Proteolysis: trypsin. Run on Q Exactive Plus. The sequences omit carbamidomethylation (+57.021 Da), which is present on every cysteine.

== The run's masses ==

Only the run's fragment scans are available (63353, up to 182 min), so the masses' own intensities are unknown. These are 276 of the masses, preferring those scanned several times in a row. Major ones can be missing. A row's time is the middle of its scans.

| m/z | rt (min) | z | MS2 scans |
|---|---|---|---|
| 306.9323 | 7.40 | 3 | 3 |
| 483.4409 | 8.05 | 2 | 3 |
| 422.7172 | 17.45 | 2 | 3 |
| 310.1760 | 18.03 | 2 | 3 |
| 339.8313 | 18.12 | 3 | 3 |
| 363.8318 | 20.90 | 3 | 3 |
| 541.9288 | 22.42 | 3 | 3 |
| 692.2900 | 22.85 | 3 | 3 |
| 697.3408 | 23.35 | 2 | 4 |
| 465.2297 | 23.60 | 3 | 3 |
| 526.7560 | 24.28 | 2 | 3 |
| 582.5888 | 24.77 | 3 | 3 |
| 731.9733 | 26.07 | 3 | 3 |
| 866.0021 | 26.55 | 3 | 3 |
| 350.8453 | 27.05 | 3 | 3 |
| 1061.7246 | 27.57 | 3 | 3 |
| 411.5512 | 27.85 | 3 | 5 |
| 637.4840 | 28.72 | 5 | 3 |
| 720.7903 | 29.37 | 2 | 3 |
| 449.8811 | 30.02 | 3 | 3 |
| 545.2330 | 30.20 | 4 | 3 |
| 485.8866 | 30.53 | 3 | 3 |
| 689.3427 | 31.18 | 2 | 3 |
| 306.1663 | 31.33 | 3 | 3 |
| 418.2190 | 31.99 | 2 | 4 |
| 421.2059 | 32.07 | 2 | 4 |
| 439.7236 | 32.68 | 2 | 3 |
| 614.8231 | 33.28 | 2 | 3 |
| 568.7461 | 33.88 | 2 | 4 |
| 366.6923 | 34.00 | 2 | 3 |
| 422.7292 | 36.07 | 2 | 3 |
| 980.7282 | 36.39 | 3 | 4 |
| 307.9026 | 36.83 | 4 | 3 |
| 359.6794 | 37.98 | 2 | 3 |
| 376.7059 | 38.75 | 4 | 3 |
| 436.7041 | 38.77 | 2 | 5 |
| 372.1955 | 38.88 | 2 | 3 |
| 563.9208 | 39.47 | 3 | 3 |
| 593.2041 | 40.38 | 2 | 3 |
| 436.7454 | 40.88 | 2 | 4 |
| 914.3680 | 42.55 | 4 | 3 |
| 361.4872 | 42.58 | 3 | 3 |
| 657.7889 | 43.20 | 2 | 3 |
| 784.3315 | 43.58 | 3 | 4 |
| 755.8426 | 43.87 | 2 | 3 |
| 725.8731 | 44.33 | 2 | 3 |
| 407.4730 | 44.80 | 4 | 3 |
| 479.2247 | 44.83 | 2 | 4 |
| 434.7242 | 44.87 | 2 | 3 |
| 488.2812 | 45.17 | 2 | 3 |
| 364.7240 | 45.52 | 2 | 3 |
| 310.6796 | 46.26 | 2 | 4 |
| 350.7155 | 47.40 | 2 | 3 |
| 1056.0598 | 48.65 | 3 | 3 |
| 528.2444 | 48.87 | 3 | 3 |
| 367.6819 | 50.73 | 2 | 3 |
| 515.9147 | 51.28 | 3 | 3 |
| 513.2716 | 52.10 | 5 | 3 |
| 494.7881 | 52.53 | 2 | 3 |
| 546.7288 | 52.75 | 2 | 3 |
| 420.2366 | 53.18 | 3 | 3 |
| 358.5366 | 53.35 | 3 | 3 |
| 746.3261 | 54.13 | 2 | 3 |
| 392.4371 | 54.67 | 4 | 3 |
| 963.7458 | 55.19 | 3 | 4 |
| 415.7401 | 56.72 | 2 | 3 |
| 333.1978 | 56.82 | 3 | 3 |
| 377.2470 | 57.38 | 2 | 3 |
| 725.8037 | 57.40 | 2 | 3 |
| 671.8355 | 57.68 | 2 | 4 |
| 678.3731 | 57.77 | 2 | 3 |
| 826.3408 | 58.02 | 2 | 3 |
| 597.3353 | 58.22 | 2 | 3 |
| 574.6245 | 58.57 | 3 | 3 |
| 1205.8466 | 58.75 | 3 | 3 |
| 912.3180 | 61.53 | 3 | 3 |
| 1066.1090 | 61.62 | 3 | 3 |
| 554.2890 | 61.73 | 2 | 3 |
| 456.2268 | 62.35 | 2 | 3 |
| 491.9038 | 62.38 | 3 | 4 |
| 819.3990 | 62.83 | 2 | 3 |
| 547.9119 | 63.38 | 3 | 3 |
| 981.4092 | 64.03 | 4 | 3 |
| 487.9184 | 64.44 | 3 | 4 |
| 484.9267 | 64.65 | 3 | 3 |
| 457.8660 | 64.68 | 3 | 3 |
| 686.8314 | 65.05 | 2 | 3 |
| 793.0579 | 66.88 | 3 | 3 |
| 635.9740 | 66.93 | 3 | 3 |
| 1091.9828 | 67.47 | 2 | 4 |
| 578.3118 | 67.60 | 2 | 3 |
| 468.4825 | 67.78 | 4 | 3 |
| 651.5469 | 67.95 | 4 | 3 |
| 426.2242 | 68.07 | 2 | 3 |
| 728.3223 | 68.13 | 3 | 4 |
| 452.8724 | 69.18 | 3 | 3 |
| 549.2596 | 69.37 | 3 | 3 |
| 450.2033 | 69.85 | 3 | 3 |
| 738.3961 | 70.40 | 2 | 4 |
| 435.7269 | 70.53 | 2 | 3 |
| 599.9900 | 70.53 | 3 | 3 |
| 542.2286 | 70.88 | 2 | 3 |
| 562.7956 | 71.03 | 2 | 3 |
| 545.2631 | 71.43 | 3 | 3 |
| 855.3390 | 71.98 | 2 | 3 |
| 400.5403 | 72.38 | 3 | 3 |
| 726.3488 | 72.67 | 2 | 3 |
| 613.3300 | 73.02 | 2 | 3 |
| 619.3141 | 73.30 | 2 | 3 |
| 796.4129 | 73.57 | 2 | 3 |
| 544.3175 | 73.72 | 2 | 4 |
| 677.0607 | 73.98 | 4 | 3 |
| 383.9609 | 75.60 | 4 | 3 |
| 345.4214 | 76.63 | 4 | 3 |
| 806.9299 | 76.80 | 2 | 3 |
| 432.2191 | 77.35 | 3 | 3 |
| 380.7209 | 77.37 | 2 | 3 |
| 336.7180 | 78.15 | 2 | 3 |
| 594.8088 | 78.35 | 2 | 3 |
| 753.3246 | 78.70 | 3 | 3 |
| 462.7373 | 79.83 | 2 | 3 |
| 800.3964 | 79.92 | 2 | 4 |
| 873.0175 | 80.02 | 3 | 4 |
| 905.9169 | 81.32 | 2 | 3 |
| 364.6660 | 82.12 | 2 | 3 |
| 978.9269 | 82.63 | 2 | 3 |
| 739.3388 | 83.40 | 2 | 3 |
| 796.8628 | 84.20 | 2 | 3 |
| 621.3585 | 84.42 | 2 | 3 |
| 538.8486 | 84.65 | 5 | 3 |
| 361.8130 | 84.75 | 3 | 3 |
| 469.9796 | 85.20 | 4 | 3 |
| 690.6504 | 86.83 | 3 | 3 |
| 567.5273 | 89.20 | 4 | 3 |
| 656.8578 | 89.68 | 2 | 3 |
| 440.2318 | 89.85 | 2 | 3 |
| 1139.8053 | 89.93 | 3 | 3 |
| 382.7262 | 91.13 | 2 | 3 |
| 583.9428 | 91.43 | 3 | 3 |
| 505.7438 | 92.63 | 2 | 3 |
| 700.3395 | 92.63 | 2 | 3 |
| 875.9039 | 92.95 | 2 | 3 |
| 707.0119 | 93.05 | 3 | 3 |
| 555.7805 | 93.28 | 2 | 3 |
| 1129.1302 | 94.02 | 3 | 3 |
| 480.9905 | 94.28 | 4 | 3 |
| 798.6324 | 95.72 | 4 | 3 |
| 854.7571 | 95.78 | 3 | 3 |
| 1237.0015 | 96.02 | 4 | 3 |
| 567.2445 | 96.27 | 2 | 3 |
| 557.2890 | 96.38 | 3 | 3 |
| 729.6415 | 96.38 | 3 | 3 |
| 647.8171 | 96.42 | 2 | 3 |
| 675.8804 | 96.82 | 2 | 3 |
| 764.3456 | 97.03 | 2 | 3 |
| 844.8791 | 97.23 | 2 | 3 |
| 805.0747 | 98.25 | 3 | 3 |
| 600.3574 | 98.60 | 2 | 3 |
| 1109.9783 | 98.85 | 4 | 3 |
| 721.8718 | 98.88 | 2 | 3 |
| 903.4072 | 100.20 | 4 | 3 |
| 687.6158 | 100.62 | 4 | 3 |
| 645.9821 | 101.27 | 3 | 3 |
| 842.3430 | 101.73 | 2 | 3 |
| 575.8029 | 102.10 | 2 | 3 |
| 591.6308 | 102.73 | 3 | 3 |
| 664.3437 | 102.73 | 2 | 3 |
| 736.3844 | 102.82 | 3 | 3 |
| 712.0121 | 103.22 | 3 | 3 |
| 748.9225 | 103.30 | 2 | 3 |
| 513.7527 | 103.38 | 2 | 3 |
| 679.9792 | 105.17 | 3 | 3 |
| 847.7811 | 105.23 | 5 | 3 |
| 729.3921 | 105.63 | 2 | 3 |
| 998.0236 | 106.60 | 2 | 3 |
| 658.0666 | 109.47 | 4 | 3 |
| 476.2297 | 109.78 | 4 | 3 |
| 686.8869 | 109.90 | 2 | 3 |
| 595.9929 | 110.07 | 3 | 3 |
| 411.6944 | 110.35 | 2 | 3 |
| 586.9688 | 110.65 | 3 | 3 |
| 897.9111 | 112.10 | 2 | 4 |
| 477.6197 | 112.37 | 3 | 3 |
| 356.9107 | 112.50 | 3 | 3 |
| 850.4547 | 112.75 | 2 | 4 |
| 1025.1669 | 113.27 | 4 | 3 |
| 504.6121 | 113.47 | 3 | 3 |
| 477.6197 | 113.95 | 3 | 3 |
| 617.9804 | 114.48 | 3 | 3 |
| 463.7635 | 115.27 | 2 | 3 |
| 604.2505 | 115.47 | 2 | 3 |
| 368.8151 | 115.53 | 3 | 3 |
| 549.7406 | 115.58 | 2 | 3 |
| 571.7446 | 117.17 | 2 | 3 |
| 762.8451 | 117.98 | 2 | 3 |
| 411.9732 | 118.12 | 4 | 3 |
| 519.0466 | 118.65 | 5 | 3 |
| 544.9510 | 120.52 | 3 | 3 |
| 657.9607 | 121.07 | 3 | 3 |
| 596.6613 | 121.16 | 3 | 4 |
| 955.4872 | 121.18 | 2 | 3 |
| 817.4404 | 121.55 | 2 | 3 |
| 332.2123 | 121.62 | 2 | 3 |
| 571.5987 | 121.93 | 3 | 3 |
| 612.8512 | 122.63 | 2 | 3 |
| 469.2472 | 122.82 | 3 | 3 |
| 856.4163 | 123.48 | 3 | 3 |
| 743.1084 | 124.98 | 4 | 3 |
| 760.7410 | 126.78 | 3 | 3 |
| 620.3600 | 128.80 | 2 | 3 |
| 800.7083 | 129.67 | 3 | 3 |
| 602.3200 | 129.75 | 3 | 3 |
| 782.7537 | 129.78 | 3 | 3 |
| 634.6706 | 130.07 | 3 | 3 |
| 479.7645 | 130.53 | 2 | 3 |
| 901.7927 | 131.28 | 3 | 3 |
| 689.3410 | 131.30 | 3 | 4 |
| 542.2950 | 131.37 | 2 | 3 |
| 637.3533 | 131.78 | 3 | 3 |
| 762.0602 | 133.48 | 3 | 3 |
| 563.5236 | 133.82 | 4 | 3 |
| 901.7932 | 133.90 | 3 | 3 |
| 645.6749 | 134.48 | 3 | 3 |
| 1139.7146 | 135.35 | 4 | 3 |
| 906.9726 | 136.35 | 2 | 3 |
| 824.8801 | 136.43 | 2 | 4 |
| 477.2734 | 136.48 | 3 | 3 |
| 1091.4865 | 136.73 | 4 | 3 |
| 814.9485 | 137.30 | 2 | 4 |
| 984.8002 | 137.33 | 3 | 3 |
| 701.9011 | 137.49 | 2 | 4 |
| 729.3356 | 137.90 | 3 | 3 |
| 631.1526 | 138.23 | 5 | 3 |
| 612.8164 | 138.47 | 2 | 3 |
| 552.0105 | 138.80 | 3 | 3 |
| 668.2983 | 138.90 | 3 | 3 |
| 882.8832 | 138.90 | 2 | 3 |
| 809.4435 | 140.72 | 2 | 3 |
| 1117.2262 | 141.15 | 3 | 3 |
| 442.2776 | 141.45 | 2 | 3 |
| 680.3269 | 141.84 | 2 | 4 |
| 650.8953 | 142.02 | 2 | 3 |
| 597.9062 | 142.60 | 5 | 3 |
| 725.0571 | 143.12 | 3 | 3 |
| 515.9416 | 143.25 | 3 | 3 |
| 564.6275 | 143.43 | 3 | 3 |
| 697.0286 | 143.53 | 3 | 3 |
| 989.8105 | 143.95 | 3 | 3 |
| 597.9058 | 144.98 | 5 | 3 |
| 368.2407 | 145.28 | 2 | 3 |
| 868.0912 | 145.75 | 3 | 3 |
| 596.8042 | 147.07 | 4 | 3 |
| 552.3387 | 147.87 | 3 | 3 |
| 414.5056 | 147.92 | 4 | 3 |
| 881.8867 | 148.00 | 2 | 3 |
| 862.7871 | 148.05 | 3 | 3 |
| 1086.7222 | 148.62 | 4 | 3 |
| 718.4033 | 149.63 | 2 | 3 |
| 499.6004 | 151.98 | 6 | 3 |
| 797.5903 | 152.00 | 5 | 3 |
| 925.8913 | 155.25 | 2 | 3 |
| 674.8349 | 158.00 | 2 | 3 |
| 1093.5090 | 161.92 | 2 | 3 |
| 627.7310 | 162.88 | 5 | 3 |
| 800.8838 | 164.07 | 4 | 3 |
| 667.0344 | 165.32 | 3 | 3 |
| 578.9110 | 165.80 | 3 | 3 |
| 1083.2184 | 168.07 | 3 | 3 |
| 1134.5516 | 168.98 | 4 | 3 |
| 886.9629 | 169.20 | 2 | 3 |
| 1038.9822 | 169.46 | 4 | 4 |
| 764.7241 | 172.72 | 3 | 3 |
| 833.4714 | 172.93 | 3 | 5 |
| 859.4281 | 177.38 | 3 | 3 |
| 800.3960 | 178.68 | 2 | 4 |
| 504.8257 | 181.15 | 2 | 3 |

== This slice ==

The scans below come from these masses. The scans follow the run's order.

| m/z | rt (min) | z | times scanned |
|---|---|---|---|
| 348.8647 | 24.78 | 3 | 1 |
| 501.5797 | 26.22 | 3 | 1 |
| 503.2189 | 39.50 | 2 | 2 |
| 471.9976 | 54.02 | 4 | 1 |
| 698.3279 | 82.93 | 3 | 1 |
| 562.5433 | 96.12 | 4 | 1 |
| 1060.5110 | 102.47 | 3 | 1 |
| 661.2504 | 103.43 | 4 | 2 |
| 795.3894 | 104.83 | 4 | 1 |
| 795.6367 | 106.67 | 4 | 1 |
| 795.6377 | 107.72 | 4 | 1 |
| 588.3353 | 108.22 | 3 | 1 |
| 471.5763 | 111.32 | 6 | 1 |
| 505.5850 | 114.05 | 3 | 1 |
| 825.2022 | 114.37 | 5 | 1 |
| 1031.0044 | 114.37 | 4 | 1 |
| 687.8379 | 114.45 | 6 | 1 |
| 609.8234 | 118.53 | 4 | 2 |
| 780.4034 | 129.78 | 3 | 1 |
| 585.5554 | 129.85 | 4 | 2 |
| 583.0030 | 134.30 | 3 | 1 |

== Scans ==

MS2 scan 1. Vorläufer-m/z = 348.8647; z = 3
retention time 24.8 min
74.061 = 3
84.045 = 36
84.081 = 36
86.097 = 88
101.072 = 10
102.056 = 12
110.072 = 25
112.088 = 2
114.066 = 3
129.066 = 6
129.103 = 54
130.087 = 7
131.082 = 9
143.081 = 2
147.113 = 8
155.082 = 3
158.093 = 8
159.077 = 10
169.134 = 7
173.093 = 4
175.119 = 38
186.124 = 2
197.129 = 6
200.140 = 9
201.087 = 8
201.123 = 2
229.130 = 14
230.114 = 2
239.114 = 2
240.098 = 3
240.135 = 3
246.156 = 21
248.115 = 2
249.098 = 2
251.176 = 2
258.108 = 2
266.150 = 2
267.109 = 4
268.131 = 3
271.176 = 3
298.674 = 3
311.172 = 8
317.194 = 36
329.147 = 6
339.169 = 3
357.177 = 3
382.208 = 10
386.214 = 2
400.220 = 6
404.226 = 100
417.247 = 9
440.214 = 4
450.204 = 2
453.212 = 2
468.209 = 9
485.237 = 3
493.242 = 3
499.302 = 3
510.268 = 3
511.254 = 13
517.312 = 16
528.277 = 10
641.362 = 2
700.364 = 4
Candidate sequences:
#1 AKAEQLSAAR (98%)
What each peak is:
imm. E-H2O	84.045
imm. K-NH3	84.081
imm. L/I	86.097
imm. Q	101.072
imm. E	102.056
imm. R-NH3	112.088
internal-SA-CO	131.082
internal-AA	143.081
y1-NH3	158.093
internal-SA	159.077
internal-AE-CO	173.093
y1	175.119
b2	200.140
internal-AE	201.087
internal-LS	201.123
y2-NH3	229.130
internal-SAA	230.114
internal-EQ-H2O	240.098
y2	246.156
internal-EQ	258.108
b3	271.176
y3	317.194
internal-AEQ	329.147
b4-H2O	382.208
y4-H2O	386.214
b4	400.220
y4	404.226
y5-H2O	499.302
b5-H2O	510.268
b5-NH3	511.254
y5	517.312
b5	528.277
b6	641.362

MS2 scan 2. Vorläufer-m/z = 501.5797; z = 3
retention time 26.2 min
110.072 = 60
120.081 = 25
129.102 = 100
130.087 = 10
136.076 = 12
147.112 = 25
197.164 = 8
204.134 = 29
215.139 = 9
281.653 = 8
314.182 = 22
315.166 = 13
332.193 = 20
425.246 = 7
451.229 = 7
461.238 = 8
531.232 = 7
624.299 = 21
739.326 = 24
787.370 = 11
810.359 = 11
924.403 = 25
Candidate sequences:
#1 KIEAHNADYEQGK (99%)
What each peak is:
imm. H	110.072
y1-H2O	129.102
y1-NH3	130.087
imm. Y	136.076
y1	147.112
y2	204.134
b5-NH3++	281.653
y3-H2O	314.182
y3-NH3	315.166
y3	332.193
b4-NH3	425.246
internal-IEAH	451.229
y4	461.238
y9++	531.232
y5	624.299
y6	739.326
y7	810.359
y8	924.403

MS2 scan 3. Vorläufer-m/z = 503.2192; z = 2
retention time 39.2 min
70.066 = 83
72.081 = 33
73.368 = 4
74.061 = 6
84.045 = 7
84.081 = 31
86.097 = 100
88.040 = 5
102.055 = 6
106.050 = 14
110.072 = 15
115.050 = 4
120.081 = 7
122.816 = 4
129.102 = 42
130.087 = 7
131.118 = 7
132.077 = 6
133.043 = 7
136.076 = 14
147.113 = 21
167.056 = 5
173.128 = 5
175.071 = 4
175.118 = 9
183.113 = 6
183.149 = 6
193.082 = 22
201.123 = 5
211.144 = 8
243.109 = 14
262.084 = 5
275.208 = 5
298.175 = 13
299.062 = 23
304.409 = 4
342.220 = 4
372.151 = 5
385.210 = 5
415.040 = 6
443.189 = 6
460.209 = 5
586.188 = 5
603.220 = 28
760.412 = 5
Candidate sequences:
#1 NQEACPLSS (99%)
What each peak is:
imm. P	70.066
imm. E-H2O	84.045
imm. L/I	86.097
y1-H2O	88.040
imm. E	102.055
y1	106.050
imm. C(cam)	133.043
internal-LS-CO	173.128
y2-H2O	175.071
internal-LS-H2O	183.113
internal-PL-CO	183.149
y2	193.082
internal-LS	201.123
internal-PL	211.144
b2	243.109
internal-PLS	298.175
b3	372.151
y4-H2O	385.210
b4	443.189
b5-NH3	586.188
b5	603.220

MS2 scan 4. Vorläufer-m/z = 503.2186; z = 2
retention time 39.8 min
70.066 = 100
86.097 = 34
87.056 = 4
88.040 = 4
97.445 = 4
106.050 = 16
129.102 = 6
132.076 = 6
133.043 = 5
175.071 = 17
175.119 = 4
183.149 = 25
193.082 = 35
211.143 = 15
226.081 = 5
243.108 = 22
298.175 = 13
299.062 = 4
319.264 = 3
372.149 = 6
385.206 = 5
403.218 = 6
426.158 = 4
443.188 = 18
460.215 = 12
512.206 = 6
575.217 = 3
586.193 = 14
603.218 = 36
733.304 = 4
Same precursor as scan 3. Shared peaks include scan 3's b2, b3, b4, b5, y1 and y2.
Candidate sequences:
#1 NQEACPLSS (99%)
What each peak is:
imm. P	70.066
imm. L/I	86.097
a1	87.056
y1-H2O	88.040
y1	106.050
imm. C(cam)	133.043
y2-H2O	175.071
internal-PL-CO	183.149
y2	193.082
internal-PL	211.143
b2-NH3	226.081
b2	243.108
internal-PLS	298.175
b3	372.149
y4-H2O	385.206
y4	403.218
b4-NH3	426.158
b4	443.188
b5-NH3	586.193
b5	603.218

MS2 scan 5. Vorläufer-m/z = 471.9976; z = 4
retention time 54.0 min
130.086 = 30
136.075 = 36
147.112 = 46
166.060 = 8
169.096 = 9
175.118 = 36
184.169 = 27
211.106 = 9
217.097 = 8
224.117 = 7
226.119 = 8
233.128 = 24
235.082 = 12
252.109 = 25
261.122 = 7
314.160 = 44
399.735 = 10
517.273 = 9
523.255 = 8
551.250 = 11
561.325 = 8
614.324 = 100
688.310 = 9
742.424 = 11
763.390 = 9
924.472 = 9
Candidate sequences:
#1 NHEGIHIENVKPQVDR (90%)
What each peak is:
y1	175.118
a2	224.117
internal-PQ	226.119
b2-NH3	235.082
b2	252.109
y4	517.273
b5	551.250
y5	614.324
b6	688.310
y6	742.424

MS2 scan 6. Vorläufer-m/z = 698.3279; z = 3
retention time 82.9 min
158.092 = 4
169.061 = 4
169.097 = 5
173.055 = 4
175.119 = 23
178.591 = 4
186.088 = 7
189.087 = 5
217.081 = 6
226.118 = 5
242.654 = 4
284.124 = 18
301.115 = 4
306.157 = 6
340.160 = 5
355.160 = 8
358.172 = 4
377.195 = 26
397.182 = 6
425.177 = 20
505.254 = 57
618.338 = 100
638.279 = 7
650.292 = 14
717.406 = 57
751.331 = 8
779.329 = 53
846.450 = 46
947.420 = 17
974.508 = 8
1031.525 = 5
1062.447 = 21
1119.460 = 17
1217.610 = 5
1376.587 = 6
Candidate sequences:
#1 SEAHPQEPADGQEVLQAMR (99%)
What each peak is:
y1-NH3	158.092
internal-PA	169.097
internal-DG	173.055
y1	175.119
internal-GQ	186.088
a2	189.087
b2	217.081
internal-PQ	226.118
internal-PAD	284.124
internal-DGQ	301.115
y2	306.157
internal-PQE	355.160
y3	377.195
a4	397.182
b4	425.177
y4	505.254
y5	618.338
internal-PQEPAD	638.279
b6	650.292
y6	717.406
a7	751.331
b7	779.329
y7	846.450
b9	947.420
y8	974.508
y9	1031.525
b10	1062.447
b11	1119.460

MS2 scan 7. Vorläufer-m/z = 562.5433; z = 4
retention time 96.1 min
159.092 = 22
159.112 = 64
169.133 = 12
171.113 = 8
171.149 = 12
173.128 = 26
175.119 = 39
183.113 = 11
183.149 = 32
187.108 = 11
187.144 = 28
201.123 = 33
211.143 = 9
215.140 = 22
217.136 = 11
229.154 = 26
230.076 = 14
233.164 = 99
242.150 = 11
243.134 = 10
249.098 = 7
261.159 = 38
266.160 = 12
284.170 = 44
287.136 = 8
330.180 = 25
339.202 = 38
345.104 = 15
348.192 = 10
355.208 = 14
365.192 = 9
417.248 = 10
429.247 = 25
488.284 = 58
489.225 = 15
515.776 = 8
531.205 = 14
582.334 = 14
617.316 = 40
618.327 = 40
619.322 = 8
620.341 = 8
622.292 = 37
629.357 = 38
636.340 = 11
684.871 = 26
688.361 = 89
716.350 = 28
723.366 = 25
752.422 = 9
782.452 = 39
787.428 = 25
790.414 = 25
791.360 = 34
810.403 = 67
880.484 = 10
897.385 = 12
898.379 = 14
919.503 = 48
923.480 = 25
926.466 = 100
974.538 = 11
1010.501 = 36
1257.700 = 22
Candidate sequences:
#1 FISVDNDAQPLQHSLNIAHK (90%)
What each peak is:
a2	233.164
b2	261.159
y2-H2O	266.160
y2	284.170
b3-H2O	330.180
internal-QPL	339.202
internal-DND	345.104
b3	348.192
y3	355.208
b4-H2O	429.247
y9-NH3++	515.776
y5	582.334
y11-H2O++	620.341
y11++	629.357
y12-NH3++	684.871
y7	782.452
b7	791.360
y8	919.503
y11	1257.700

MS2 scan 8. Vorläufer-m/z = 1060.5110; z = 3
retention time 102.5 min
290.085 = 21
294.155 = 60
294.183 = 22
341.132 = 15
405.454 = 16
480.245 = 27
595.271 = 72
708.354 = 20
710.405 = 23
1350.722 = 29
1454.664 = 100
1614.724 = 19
Candidate sequences:
#1 GHVLFRPTVSQQQSCPTCSTSLLN[+0.9840]GEFK (90%)
What each peak is:
b3	294.155
y2	294.183
y4	480.245
y5	595.271
y6	708.354
b6	710.405
b12	1350.722
y13	1454.664
y14	1614.724

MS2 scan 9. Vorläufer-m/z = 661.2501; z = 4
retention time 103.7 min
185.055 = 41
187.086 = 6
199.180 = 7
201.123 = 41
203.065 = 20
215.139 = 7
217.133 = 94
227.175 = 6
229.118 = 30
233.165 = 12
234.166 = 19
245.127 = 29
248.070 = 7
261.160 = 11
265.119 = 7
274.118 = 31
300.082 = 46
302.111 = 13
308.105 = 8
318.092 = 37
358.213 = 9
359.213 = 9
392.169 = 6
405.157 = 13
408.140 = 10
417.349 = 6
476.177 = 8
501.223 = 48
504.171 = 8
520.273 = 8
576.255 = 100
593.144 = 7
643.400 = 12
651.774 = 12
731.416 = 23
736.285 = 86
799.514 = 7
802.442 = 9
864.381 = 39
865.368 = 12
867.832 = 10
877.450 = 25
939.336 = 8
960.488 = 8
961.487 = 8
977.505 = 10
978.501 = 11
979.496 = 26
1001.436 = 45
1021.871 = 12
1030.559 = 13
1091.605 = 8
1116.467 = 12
Candidate sequences:
#1 DSDWPFCSDDDWN[+0.9840]HKCPSGCR (98%)
What each peak is:
b2-H2O	185.055
b2	203.065
internal-PF-CO	217.133
internal-PF	245.127
internal-CS	248.070
internal-DW-CO	274.118
b3-H2O	300.082
internal-DW	302.111
internal-FC	308.105
b3	318.092
y3	392.169
internal-PFC	405.157
a4	476.177
y8++	501.223
b4	504.171
y5	576.255
y10++	651.774
y6	736.285
y7	864.381
y14++	867.832
y15-NH3++	939.336
y8	1001.436
y9	1116.467

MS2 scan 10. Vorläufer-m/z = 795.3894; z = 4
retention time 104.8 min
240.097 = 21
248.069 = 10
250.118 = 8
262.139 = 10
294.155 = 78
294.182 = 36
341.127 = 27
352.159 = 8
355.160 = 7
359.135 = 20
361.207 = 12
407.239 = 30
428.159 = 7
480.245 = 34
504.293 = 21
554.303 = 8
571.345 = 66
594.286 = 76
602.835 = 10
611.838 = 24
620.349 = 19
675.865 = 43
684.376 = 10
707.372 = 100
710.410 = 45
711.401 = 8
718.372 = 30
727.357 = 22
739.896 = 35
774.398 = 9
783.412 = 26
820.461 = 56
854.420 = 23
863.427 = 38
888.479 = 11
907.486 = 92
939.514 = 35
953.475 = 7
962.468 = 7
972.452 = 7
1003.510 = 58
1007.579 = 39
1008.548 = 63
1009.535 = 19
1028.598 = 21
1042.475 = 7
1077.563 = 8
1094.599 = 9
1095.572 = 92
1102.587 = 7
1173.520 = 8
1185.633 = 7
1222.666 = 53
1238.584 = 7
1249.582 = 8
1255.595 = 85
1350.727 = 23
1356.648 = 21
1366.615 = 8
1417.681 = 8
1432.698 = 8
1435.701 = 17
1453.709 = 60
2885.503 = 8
Compared with scan 8, this peptide measures about 0.98 Da lighter. Shared peaks include that scan's b3, b6, b12, y2 and y4. Shifted by that mass: scan 8's y5 to 594.286, y6 to 707.372, y13 to 1453.709.
Candidate sequences:
#1 GHVLFRPTVSQQQSCPTCSTSLLNGEFK (99%)
What each peak is:
internal-SC	248.069
b3	294.155
y2	294.182
internal-CPT-H2O	341.127
internal-CPT	359.135
b4	407.239
y4	480.245
b9++	504.293
b5	554.303
y5	594.286
b11-H2O++	602.835
b11++	611.838
b12++	675.865
y6	707.372
b6	710.410
y13++	727.357
b13++	739.896
b14-H2O++	774.398
b14++	783.412
y7	820.461
b15-H2O++	854.420
b15++	863.427
y8	907.486
b17-H2O++	953.475
b17++	962.468
b9	1007.579
y9	1008.548
b10	1094.599
y10	1095.572
b11	1222.666
y11-NH3	1238.584
y11	1255.595
b12	1350.727
y12	1356.648
y13-H2O	1435.701
y13	1453.709

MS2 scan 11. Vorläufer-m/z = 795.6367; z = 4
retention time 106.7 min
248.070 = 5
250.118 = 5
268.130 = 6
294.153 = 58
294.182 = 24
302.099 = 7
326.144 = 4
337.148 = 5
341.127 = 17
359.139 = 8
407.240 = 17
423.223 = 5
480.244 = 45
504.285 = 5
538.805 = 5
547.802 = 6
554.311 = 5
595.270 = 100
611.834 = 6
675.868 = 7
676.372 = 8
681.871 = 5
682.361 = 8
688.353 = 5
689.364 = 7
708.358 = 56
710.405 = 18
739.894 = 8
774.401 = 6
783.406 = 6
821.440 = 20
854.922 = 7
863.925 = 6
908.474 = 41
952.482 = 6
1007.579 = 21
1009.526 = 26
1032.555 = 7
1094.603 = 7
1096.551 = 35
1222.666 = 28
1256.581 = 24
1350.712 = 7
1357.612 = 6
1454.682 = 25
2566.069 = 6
Same neutral mass as scan 8, in a different charge state, but 4 min later. Shared peaks include scan 8's b3, b6, b12, y2, y4, y5, y6 and y13.
Candidate sequences:
#1 GHVLFRPTVSQQQSCPTCSTSLLN[+0.9840]GEFK (99%)
What each peak is:
internal-SC	248.070
b3	294.153
y2	294.182
internal-N[+0.9840]GE	302.099
internal-CPT-H2O	341.127
internal-CPT	359.139
b4	407.240
y3	423.223
y4	480.244
b9++	504.285
b10-H2O++	538.805
b10++	547.802
b5	554.311
y5	595.270
b11++	611.834
b12++	675.868
b12++ isotope	676.372
y6	708.358
b6	710.405
b13++	739.894
b14-H2O++	774.401
b14++	783.406
y7	821.440
b15-NH3++	854.922
y8	908.474
b9	1007.579
y9	1009.526
b10	1094.603
y10	1096.551
b11	1222.666
y11	1256.581
b12	1350.712
y12	1357.612
y13	1454.682

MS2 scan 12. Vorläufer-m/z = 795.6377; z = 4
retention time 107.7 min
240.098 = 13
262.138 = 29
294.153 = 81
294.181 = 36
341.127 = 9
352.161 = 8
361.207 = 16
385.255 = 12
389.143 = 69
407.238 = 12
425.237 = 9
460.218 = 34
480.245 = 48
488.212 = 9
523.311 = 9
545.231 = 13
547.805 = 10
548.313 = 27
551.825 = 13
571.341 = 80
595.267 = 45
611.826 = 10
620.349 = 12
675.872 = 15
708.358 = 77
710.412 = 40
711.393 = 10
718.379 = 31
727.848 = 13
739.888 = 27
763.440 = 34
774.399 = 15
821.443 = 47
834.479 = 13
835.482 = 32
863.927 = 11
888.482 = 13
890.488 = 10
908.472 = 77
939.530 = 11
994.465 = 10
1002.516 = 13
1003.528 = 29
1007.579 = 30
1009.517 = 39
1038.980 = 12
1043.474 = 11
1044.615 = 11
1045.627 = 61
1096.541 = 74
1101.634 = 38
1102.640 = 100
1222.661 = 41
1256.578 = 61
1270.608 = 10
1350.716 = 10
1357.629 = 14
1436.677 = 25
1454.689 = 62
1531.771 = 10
The same precursor as scan 11. Recurring here: that scan's y6, y7, y8, y9, y10, y11, y12 and y13.
Candidate sequences:
#1 GHVLFRPTVSQQQSCPTCSTSLLN[+0.9840]GEFK (99%)
What each peak is:
b3	294.153
y2	294.181
b4	407.238
y4	480.245
b10++	547.805
y5	595.267
b11++	611.826
b12++	675.872
y6	708.358
b6	710.412
y13++	727.848
b13++	739.888
b14-H2O++	774.399
y7	821.443
b8-H2O	890.488
y8	908.472
b9	1007.579
y9	1009.517
y18++	1043.474
y10	1096.541
b11	1222.661
y11	1256.578
b12	1350.716
y12	1357.629
y13-H2O	1436.677
y13	1454.689

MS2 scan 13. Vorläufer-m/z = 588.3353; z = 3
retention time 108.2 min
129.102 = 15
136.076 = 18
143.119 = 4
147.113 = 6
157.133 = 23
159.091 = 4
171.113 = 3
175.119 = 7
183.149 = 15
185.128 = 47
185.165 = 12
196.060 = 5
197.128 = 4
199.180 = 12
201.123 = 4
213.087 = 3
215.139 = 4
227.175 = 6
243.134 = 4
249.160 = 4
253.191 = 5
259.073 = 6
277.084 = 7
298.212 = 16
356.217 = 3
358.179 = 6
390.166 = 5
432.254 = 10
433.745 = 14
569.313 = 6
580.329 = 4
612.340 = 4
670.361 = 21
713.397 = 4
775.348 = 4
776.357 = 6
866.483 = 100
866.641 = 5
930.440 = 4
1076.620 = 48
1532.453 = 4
Candidate sequences:
#1 IALLEM[+15.9949]PLPVTHSAVR (99%)
What each peak is:
internal-AV-CO	143.119
a2	157.133
internal-AV	171.113
y1	175.119
b2	185.128
internal-PV	197.128
internal-LL-CO	199.180
internal-VT	201.123
internal-LE-CO	215.139
internal-LL	227.175
internal-LE	243.134
internal-EM[+15.9949]-H2O	259.073
internal-EM[+15.9949]	277.084
b3	298.212
internal-LLE	356.217
internal-M[+15.9949]PL	358.179
internal-LEM[+15.9949]	390.166
y4	432.254
y8++	433.745
y5	569.313
y6	670.361
y8	866.483
y10	1076.620

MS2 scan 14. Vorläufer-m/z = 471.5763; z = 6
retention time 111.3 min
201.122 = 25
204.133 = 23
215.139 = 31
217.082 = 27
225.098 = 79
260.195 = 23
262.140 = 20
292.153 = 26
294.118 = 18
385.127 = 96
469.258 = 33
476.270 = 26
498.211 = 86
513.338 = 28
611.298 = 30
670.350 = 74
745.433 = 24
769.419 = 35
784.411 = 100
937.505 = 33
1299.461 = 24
Candidate sequences:
#1 SHCLLVTLASHHPADFTPAVHASLDK (90%)
What each peak is:
internal-VT	201.122
internal-TL	215.139
b2	225.098
y2	262.140
b3	385.127
y9++	469.258
b4	498.211
b5	611.298
y6	670.350
y7	769.419
y9	937.505

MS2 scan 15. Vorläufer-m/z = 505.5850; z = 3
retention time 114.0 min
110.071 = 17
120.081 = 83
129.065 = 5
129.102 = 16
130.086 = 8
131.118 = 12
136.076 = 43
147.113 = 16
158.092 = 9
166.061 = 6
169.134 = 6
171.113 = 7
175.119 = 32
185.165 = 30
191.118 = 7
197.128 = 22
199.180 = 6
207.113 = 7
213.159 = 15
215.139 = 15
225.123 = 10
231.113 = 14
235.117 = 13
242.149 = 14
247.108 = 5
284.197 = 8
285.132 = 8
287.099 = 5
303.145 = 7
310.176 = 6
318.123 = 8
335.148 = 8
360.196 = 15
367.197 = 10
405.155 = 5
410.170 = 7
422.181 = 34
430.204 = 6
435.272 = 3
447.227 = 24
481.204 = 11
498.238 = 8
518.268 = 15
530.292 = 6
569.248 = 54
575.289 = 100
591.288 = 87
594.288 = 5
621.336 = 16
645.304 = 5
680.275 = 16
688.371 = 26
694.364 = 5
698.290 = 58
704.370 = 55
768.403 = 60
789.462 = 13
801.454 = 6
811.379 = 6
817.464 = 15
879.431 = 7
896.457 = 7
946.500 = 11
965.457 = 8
Candidate sequences:
#1 YRVGDLLEFSCR (99%)
What each peak is:
imm. F	120.081
imm. Y	136.076
y1-NH3	158.092
y1	175.119
y4++	285.132
b2-NH3	303.145
y2-NH3	318.123
y2	335.148
y3-NH3	405.155
y3	422.181
y4	569.248
b5	591.288
y5-H2O	680.275
y5	698.290
b6	704.370
a7	789.462
y6	811.379
b7	817.464
b8	946.500
Another precursor seems to contribute: LVAYYTLIGASGQR/3 at m/z 504.61, with b2 213.159, b3 284.197, y3 360.196, y4 447.227, y5 518.268, y6 575.289, y7 688.371, y8 801.454

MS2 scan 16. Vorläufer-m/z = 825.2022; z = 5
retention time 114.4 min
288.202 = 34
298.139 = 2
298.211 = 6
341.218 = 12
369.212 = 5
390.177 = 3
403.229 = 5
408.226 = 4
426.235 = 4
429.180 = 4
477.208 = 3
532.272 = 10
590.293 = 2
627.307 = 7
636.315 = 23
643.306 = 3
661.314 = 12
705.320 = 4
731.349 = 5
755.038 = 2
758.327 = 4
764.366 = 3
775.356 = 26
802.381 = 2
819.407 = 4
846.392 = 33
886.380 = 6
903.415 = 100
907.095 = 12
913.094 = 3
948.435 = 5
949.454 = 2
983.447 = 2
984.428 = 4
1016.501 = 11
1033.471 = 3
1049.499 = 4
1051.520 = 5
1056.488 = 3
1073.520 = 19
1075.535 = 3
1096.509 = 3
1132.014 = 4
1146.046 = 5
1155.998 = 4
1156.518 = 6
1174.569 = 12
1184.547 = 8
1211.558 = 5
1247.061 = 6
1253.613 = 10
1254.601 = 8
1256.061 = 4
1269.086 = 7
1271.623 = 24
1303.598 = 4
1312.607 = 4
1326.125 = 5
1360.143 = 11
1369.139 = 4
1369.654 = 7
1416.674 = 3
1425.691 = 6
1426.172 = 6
Candidate sequences:
#1 IIACASYKPSKEESTSGSSHAVMDISLPTGIGANEEDLR as its M+1 isotope (90%)
What each peak is:
y2	288.202
b3	298.211
internal-LPTG	369.212
y3	403.229
internal-PTGIG	426.235
y4	532.272
y12-H2O++	627.307
y12++	636.315
y5-H2O	643.306
y5	661.314
b21+++	731.349
y6-NH3	758.327
b22+++	764.366
y6	775.356
y38^5	802.381
y7	846.392
y8-NH3	886.380
y8	903.415
b26+++	913.094
y9	1016.501
y10-NH3	1056.488
y10	1073.520
b21++	1096.509
b22++	1146.046
y11	1174.569
b23++	1211.558
y12-H2O	1253.613
y12-NH3	1254.601
b24++	1269.086
y12	1271.623
b26-H2O++	1360.143
b26++	1369.139
b27-H2O++	1416.674
b27++	1425.691

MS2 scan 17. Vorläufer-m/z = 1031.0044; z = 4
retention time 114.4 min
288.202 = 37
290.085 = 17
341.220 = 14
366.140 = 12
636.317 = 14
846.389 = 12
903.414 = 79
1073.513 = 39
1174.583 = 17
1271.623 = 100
Candidate sequences:
#1 IIACASYKPSKEESTSGSSHAVMDISLPTGIGANEEDLR (60%)
What each peak is:
y2	288.202
y12++	636.317
y7	846.389
y8	903.414
y10	1073.513
y11	1174.583
y12	1271.623

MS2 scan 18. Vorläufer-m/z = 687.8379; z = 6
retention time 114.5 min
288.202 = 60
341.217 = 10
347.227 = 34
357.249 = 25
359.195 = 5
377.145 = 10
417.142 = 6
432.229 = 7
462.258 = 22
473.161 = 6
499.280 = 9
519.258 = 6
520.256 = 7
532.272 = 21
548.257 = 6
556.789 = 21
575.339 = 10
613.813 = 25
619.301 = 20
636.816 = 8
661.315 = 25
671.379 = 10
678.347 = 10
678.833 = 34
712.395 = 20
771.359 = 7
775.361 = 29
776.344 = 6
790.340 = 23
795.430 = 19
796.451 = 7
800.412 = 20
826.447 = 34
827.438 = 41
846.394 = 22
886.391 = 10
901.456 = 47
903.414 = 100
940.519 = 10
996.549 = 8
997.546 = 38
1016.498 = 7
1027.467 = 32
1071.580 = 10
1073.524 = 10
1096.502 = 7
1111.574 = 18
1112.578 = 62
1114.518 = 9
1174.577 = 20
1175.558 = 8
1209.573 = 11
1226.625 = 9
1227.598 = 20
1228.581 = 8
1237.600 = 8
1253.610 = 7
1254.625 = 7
Candidate sequences:
#1 IIACASYKPSKEESTSGSSHAVMDISLPTGIGANEEDLR as its M+1 isotope (90%)
What each peak is:
y2	288.202
y4	532.272
y5	661.315
y6	775.361
y7	846.394
y8-NH3	886.391
y8	903.414
y9	1016.498
y10	1073.524
y11	1174.577
y24++	1228.581
y12-H2O	1253.610

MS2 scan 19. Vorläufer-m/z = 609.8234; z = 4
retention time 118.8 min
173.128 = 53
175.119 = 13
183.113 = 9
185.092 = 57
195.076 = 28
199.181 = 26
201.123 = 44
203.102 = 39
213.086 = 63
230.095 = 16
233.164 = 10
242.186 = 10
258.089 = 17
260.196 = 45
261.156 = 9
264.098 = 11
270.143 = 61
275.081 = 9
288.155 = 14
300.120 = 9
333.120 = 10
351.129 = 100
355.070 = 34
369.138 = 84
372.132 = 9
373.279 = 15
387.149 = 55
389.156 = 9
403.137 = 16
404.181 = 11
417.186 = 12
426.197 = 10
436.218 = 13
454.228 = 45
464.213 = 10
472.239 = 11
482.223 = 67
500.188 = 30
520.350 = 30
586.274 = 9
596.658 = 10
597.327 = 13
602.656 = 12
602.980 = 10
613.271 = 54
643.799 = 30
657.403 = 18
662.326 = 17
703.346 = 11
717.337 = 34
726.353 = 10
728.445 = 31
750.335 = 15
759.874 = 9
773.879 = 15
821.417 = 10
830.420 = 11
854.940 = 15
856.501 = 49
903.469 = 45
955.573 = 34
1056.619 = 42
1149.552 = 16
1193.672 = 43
Candidate sequences:
#1 ETSSILPCNQIHTVQAHFILK (99%)
What each peak is:
a2	203.102
b2-H2O	213.086
y2-H2O	242.186
y2	260.196
internal-SSI-H2O	270.143
internal-SSI	288.155
b3-H2O	300.120
internal-PCN	372.132
y3	373.279
b4-H2O	387.149
internal-CNQ	403.137
internal-PCNQ	500.188
y4	520.350
y15+++	602.656
internal-PCNQI	613.271
y5	657.403
b19+++	726.353
y6	728.445
internal-PCNQIH	750.335
y14++	854.940
y7	856.501
y15++	903.469
y8	955.573
y9	1056.619
y10	1193.672

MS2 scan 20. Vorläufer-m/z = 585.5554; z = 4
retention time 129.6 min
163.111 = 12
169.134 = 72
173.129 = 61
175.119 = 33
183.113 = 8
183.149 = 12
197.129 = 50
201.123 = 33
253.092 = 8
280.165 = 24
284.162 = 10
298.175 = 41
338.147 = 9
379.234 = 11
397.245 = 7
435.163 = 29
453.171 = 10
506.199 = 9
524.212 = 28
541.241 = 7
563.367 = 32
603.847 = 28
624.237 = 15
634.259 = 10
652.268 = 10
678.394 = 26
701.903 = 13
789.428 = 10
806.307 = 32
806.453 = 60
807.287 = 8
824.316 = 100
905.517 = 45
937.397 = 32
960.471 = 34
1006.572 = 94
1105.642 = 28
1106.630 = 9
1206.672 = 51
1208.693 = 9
Candidate sequences:
#1 EAHDAQGDIPVTVTVQDFLKR (99%)
What each peak is:
internal-PV-CO	169.134
internal-VT-CO	173.129
y1	175.119
internal-VT-H2O	183.113
internal-PV	197.129
internal-VT	201.123
internal-HD	253.092
internal-PVT-H2O	280.165
internal-PVT	298.175
b3	338.147
internal-PVTV	397.245
b4-H2O	435.163
b4	453.171
b5-H2O	506.199
b5	524.212
y4	563.367
y10++	603.847
b6-H2O	634.259
b6	652.268
y5	678.394
y12++	701.903
y6-NH3	789.428
b8-H2O	806.307
y6	806.453
b8-NH3	807.287
b8	824.316
y7	905.517
b9	937.397
y8	1006.572
y9	1105.642
y10	1206.672

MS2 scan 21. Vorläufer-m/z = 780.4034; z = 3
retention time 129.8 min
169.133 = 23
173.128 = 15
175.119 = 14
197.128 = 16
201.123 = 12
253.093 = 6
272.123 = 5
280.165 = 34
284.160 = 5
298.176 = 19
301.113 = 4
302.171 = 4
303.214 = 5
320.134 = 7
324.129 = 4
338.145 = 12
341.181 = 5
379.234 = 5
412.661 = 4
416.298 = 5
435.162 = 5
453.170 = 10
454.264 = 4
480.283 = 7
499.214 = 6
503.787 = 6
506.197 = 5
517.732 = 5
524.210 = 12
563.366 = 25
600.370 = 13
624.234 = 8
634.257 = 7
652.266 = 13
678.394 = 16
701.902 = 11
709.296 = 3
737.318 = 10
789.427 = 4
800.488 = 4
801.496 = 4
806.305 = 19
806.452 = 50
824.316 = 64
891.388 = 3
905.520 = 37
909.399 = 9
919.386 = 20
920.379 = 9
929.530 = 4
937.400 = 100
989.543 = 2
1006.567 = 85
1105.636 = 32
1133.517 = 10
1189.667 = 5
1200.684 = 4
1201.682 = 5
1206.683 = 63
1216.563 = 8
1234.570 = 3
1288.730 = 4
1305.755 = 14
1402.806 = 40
Same neutral mass as scan 20, in a different charge state and at about the same time. Recurring here: scan 20's y4, y5, y6, y7, y8, y9, y10 and y12++.
Candidate sequences:
#1 EAHDAQGDIPVTVTVQDFLKR (99%)
What each peak is:
internal-PV-CO	169.133
internal-VT-CO	173.128
y1	175.119
internal-PV	197.128
internal-VT	201.123
internal-HD	253.093
internal-PVT-H2O	280.165
internal-TVT-H2O	284.160
internal-PVT	298.176
internal-QGD	301.113
internal-TVT	302.171
y2	303.214
b3-H2O	320.134
internal-AHD	324.129
b3	338.145
b8++	412.661
y3	416.298
b4-H2O	435.162
b4	453.170
y8++	503.787
b5-H2O	506.197
b10++	517.732
b5	524.210
y4	563.366
b6-H2O	634.257
b6	652.266
y5	678.394
y12++	701.902
b7	709.296
y6-NH3	789.427
b8-H2O	806.305
y6	806.452
b8	824.316
y7	905.520
a9	909.399
b9-H2O	919.386
b9-NH3	920.379
b9	937.400
y8-NH3	989.543
y8	1006.567
y9	1105.636
b11	1133.517
y10-NH3	1189.667
y10	1206.683
b12-H2O	1216.563
b12	1234.570
y11-NH3	1288.730
y11	1305.755
y12	1402.806

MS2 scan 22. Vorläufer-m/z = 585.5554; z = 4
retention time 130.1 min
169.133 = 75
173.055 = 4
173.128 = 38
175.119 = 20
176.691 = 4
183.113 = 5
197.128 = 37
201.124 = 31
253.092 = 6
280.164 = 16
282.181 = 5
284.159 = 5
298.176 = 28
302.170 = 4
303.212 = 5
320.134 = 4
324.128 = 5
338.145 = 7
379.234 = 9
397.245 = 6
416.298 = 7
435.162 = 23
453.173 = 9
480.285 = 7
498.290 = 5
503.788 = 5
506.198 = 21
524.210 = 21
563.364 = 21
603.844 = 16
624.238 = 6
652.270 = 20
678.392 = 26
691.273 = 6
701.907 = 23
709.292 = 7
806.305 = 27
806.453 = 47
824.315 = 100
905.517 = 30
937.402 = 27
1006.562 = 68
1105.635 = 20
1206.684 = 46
Same precursor as scan 20. The peaks in common include that scan's y5, y6, y7, y8, y9, y10, y10++ and y12++.
Candidate sequences:
#1 EAHDAQGDIPVTVTVQDFLKR (99%)
What each peak is:
internal-PV-CO	169.133
internal-GD	173.055
internal-VT-CO	173.128
y1	175.119
internal-VT-H2O	183.113
internal-PV	197.128
internal-VT	201.124
internal-HD	253.092
internal-PVT-H2O	280.164
internal-TVT-H2O	284.159
internal-PVT	298.176
internal-TVT	302.170
y2	303.212
b3-H2O	320.134
internal-AHD	324.128
b3	338.145
internal-PVTV	397.245
y3	416.298
b4-H2O	435.162
b4	453.173
internal-PVTVT	498.290
y8++	503.788
b5-H2O	506.198
b5	524.210
y4	563.364
y10++	603.844
b6	652.270
y5	678.392
b7-H2O	691.273
y12++	701.907
b7	709.292
b8-H2O	806.305
y6	806.453
b8	824.315
y7	905.517
b9	937.402
y8	1006.562
y9	1105.635
y10	1206.684

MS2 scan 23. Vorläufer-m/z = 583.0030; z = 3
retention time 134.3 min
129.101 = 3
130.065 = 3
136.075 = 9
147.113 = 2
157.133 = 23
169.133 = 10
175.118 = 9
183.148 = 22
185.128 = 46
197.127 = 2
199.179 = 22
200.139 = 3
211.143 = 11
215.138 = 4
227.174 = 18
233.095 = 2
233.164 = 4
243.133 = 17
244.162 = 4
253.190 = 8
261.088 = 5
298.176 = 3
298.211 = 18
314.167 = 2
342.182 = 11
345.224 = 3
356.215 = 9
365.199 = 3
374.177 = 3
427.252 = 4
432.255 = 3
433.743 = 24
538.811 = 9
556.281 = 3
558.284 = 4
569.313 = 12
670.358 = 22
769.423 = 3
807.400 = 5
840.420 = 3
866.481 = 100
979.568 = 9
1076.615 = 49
Relative to scan 13, this peptide measures about 16.00 Da lighter. The peaks in common include scan 13's b3, y1, y4, y5, y6, y8, y8++ and y10.
Candidate sequences:
#1 IALLEMPLPVTHSAVR (99%)
What each peak is:
a2	157.133
internal-PV-CO	169.133
y1	175.118
internal-PL-CO	183.148
b2	185.128
internal-PV	197.127
internal-LL-CO	199.179
internal-PL	211.143
internal-LE-CO	215.138
internal-LL	227.174
internal-EM-CO	233.095
internal-LE	243.133
internal-EM	261.088
internal-PVT	298.176
b3	298.211
internal-MPL	342.182
y3	345.224
internal-LLE	356.215
internal-ALLE	427.252
y4	432.255
y8++	433.743
y10++	538.811
y5	569.313
y6	670.358
y7	769.423
y8	866.481
y9	979.568
y10	1076.615

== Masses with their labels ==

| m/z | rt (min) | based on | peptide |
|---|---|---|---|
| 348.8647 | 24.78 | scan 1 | AKAEQLSAAR |
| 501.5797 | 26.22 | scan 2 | KIEAHNADYEQGK |
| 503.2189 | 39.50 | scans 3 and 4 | NQEACPLSS |
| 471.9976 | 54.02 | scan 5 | NHEGIHIENVKPQVDR |
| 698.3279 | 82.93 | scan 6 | SEAHPQEPADGQEVLQAMR |
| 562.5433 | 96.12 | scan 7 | FISVDNDAQPLQHSLNIAHK |
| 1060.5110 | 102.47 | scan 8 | GHVLFRPTVSQQQSCPTCSTSLLN[+0.9840]GEFK |
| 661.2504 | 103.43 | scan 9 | DSDWPFCSDDDWN[+0.9840]HKCPSGCR |
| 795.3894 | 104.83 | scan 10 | GHVLFRPTVSQQQSCPTCSTSLLNGEFK |
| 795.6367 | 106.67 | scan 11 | GHVLFRPTVSQQQSCPTCSTSLLN[+0.9840]GEFK |
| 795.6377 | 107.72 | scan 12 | GHVLFRPTVSQQQSCPTCSTSLLN[+0.9840]GEFK |
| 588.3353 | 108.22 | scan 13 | IALLEM[+15.9949]PLPVTHSAVR |
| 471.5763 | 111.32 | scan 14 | SHCLLVTLASHHPADFTPAVHASLDK |
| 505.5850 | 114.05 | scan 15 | YRVGDLLEFSCR |
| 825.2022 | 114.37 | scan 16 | IIACASYKPSKEESTSGSSHAVMDISLPTGIGANEEDLR as its M+1 isotope |
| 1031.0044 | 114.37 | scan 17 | IIACASYKPSKEESTSGSSHAVMDISLPTGIGANEEDLR (uncertain) |
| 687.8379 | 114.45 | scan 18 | IIACASYKPSKEESTSGSSHAVMDISLPTGIGANEEDLR as its M+1 isotope |
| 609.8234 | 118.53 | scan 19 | ETSSILPCNQIHTVQAHFILK |
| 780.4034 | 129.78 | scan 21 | EAHDAQGDIPVTVTVQDFLKR |
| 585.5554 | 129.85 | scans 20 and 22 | EAHDAQGDIPVTVTVQDFLKR |
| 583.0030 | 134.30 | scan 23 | IALLEMPLPVTHSAVR |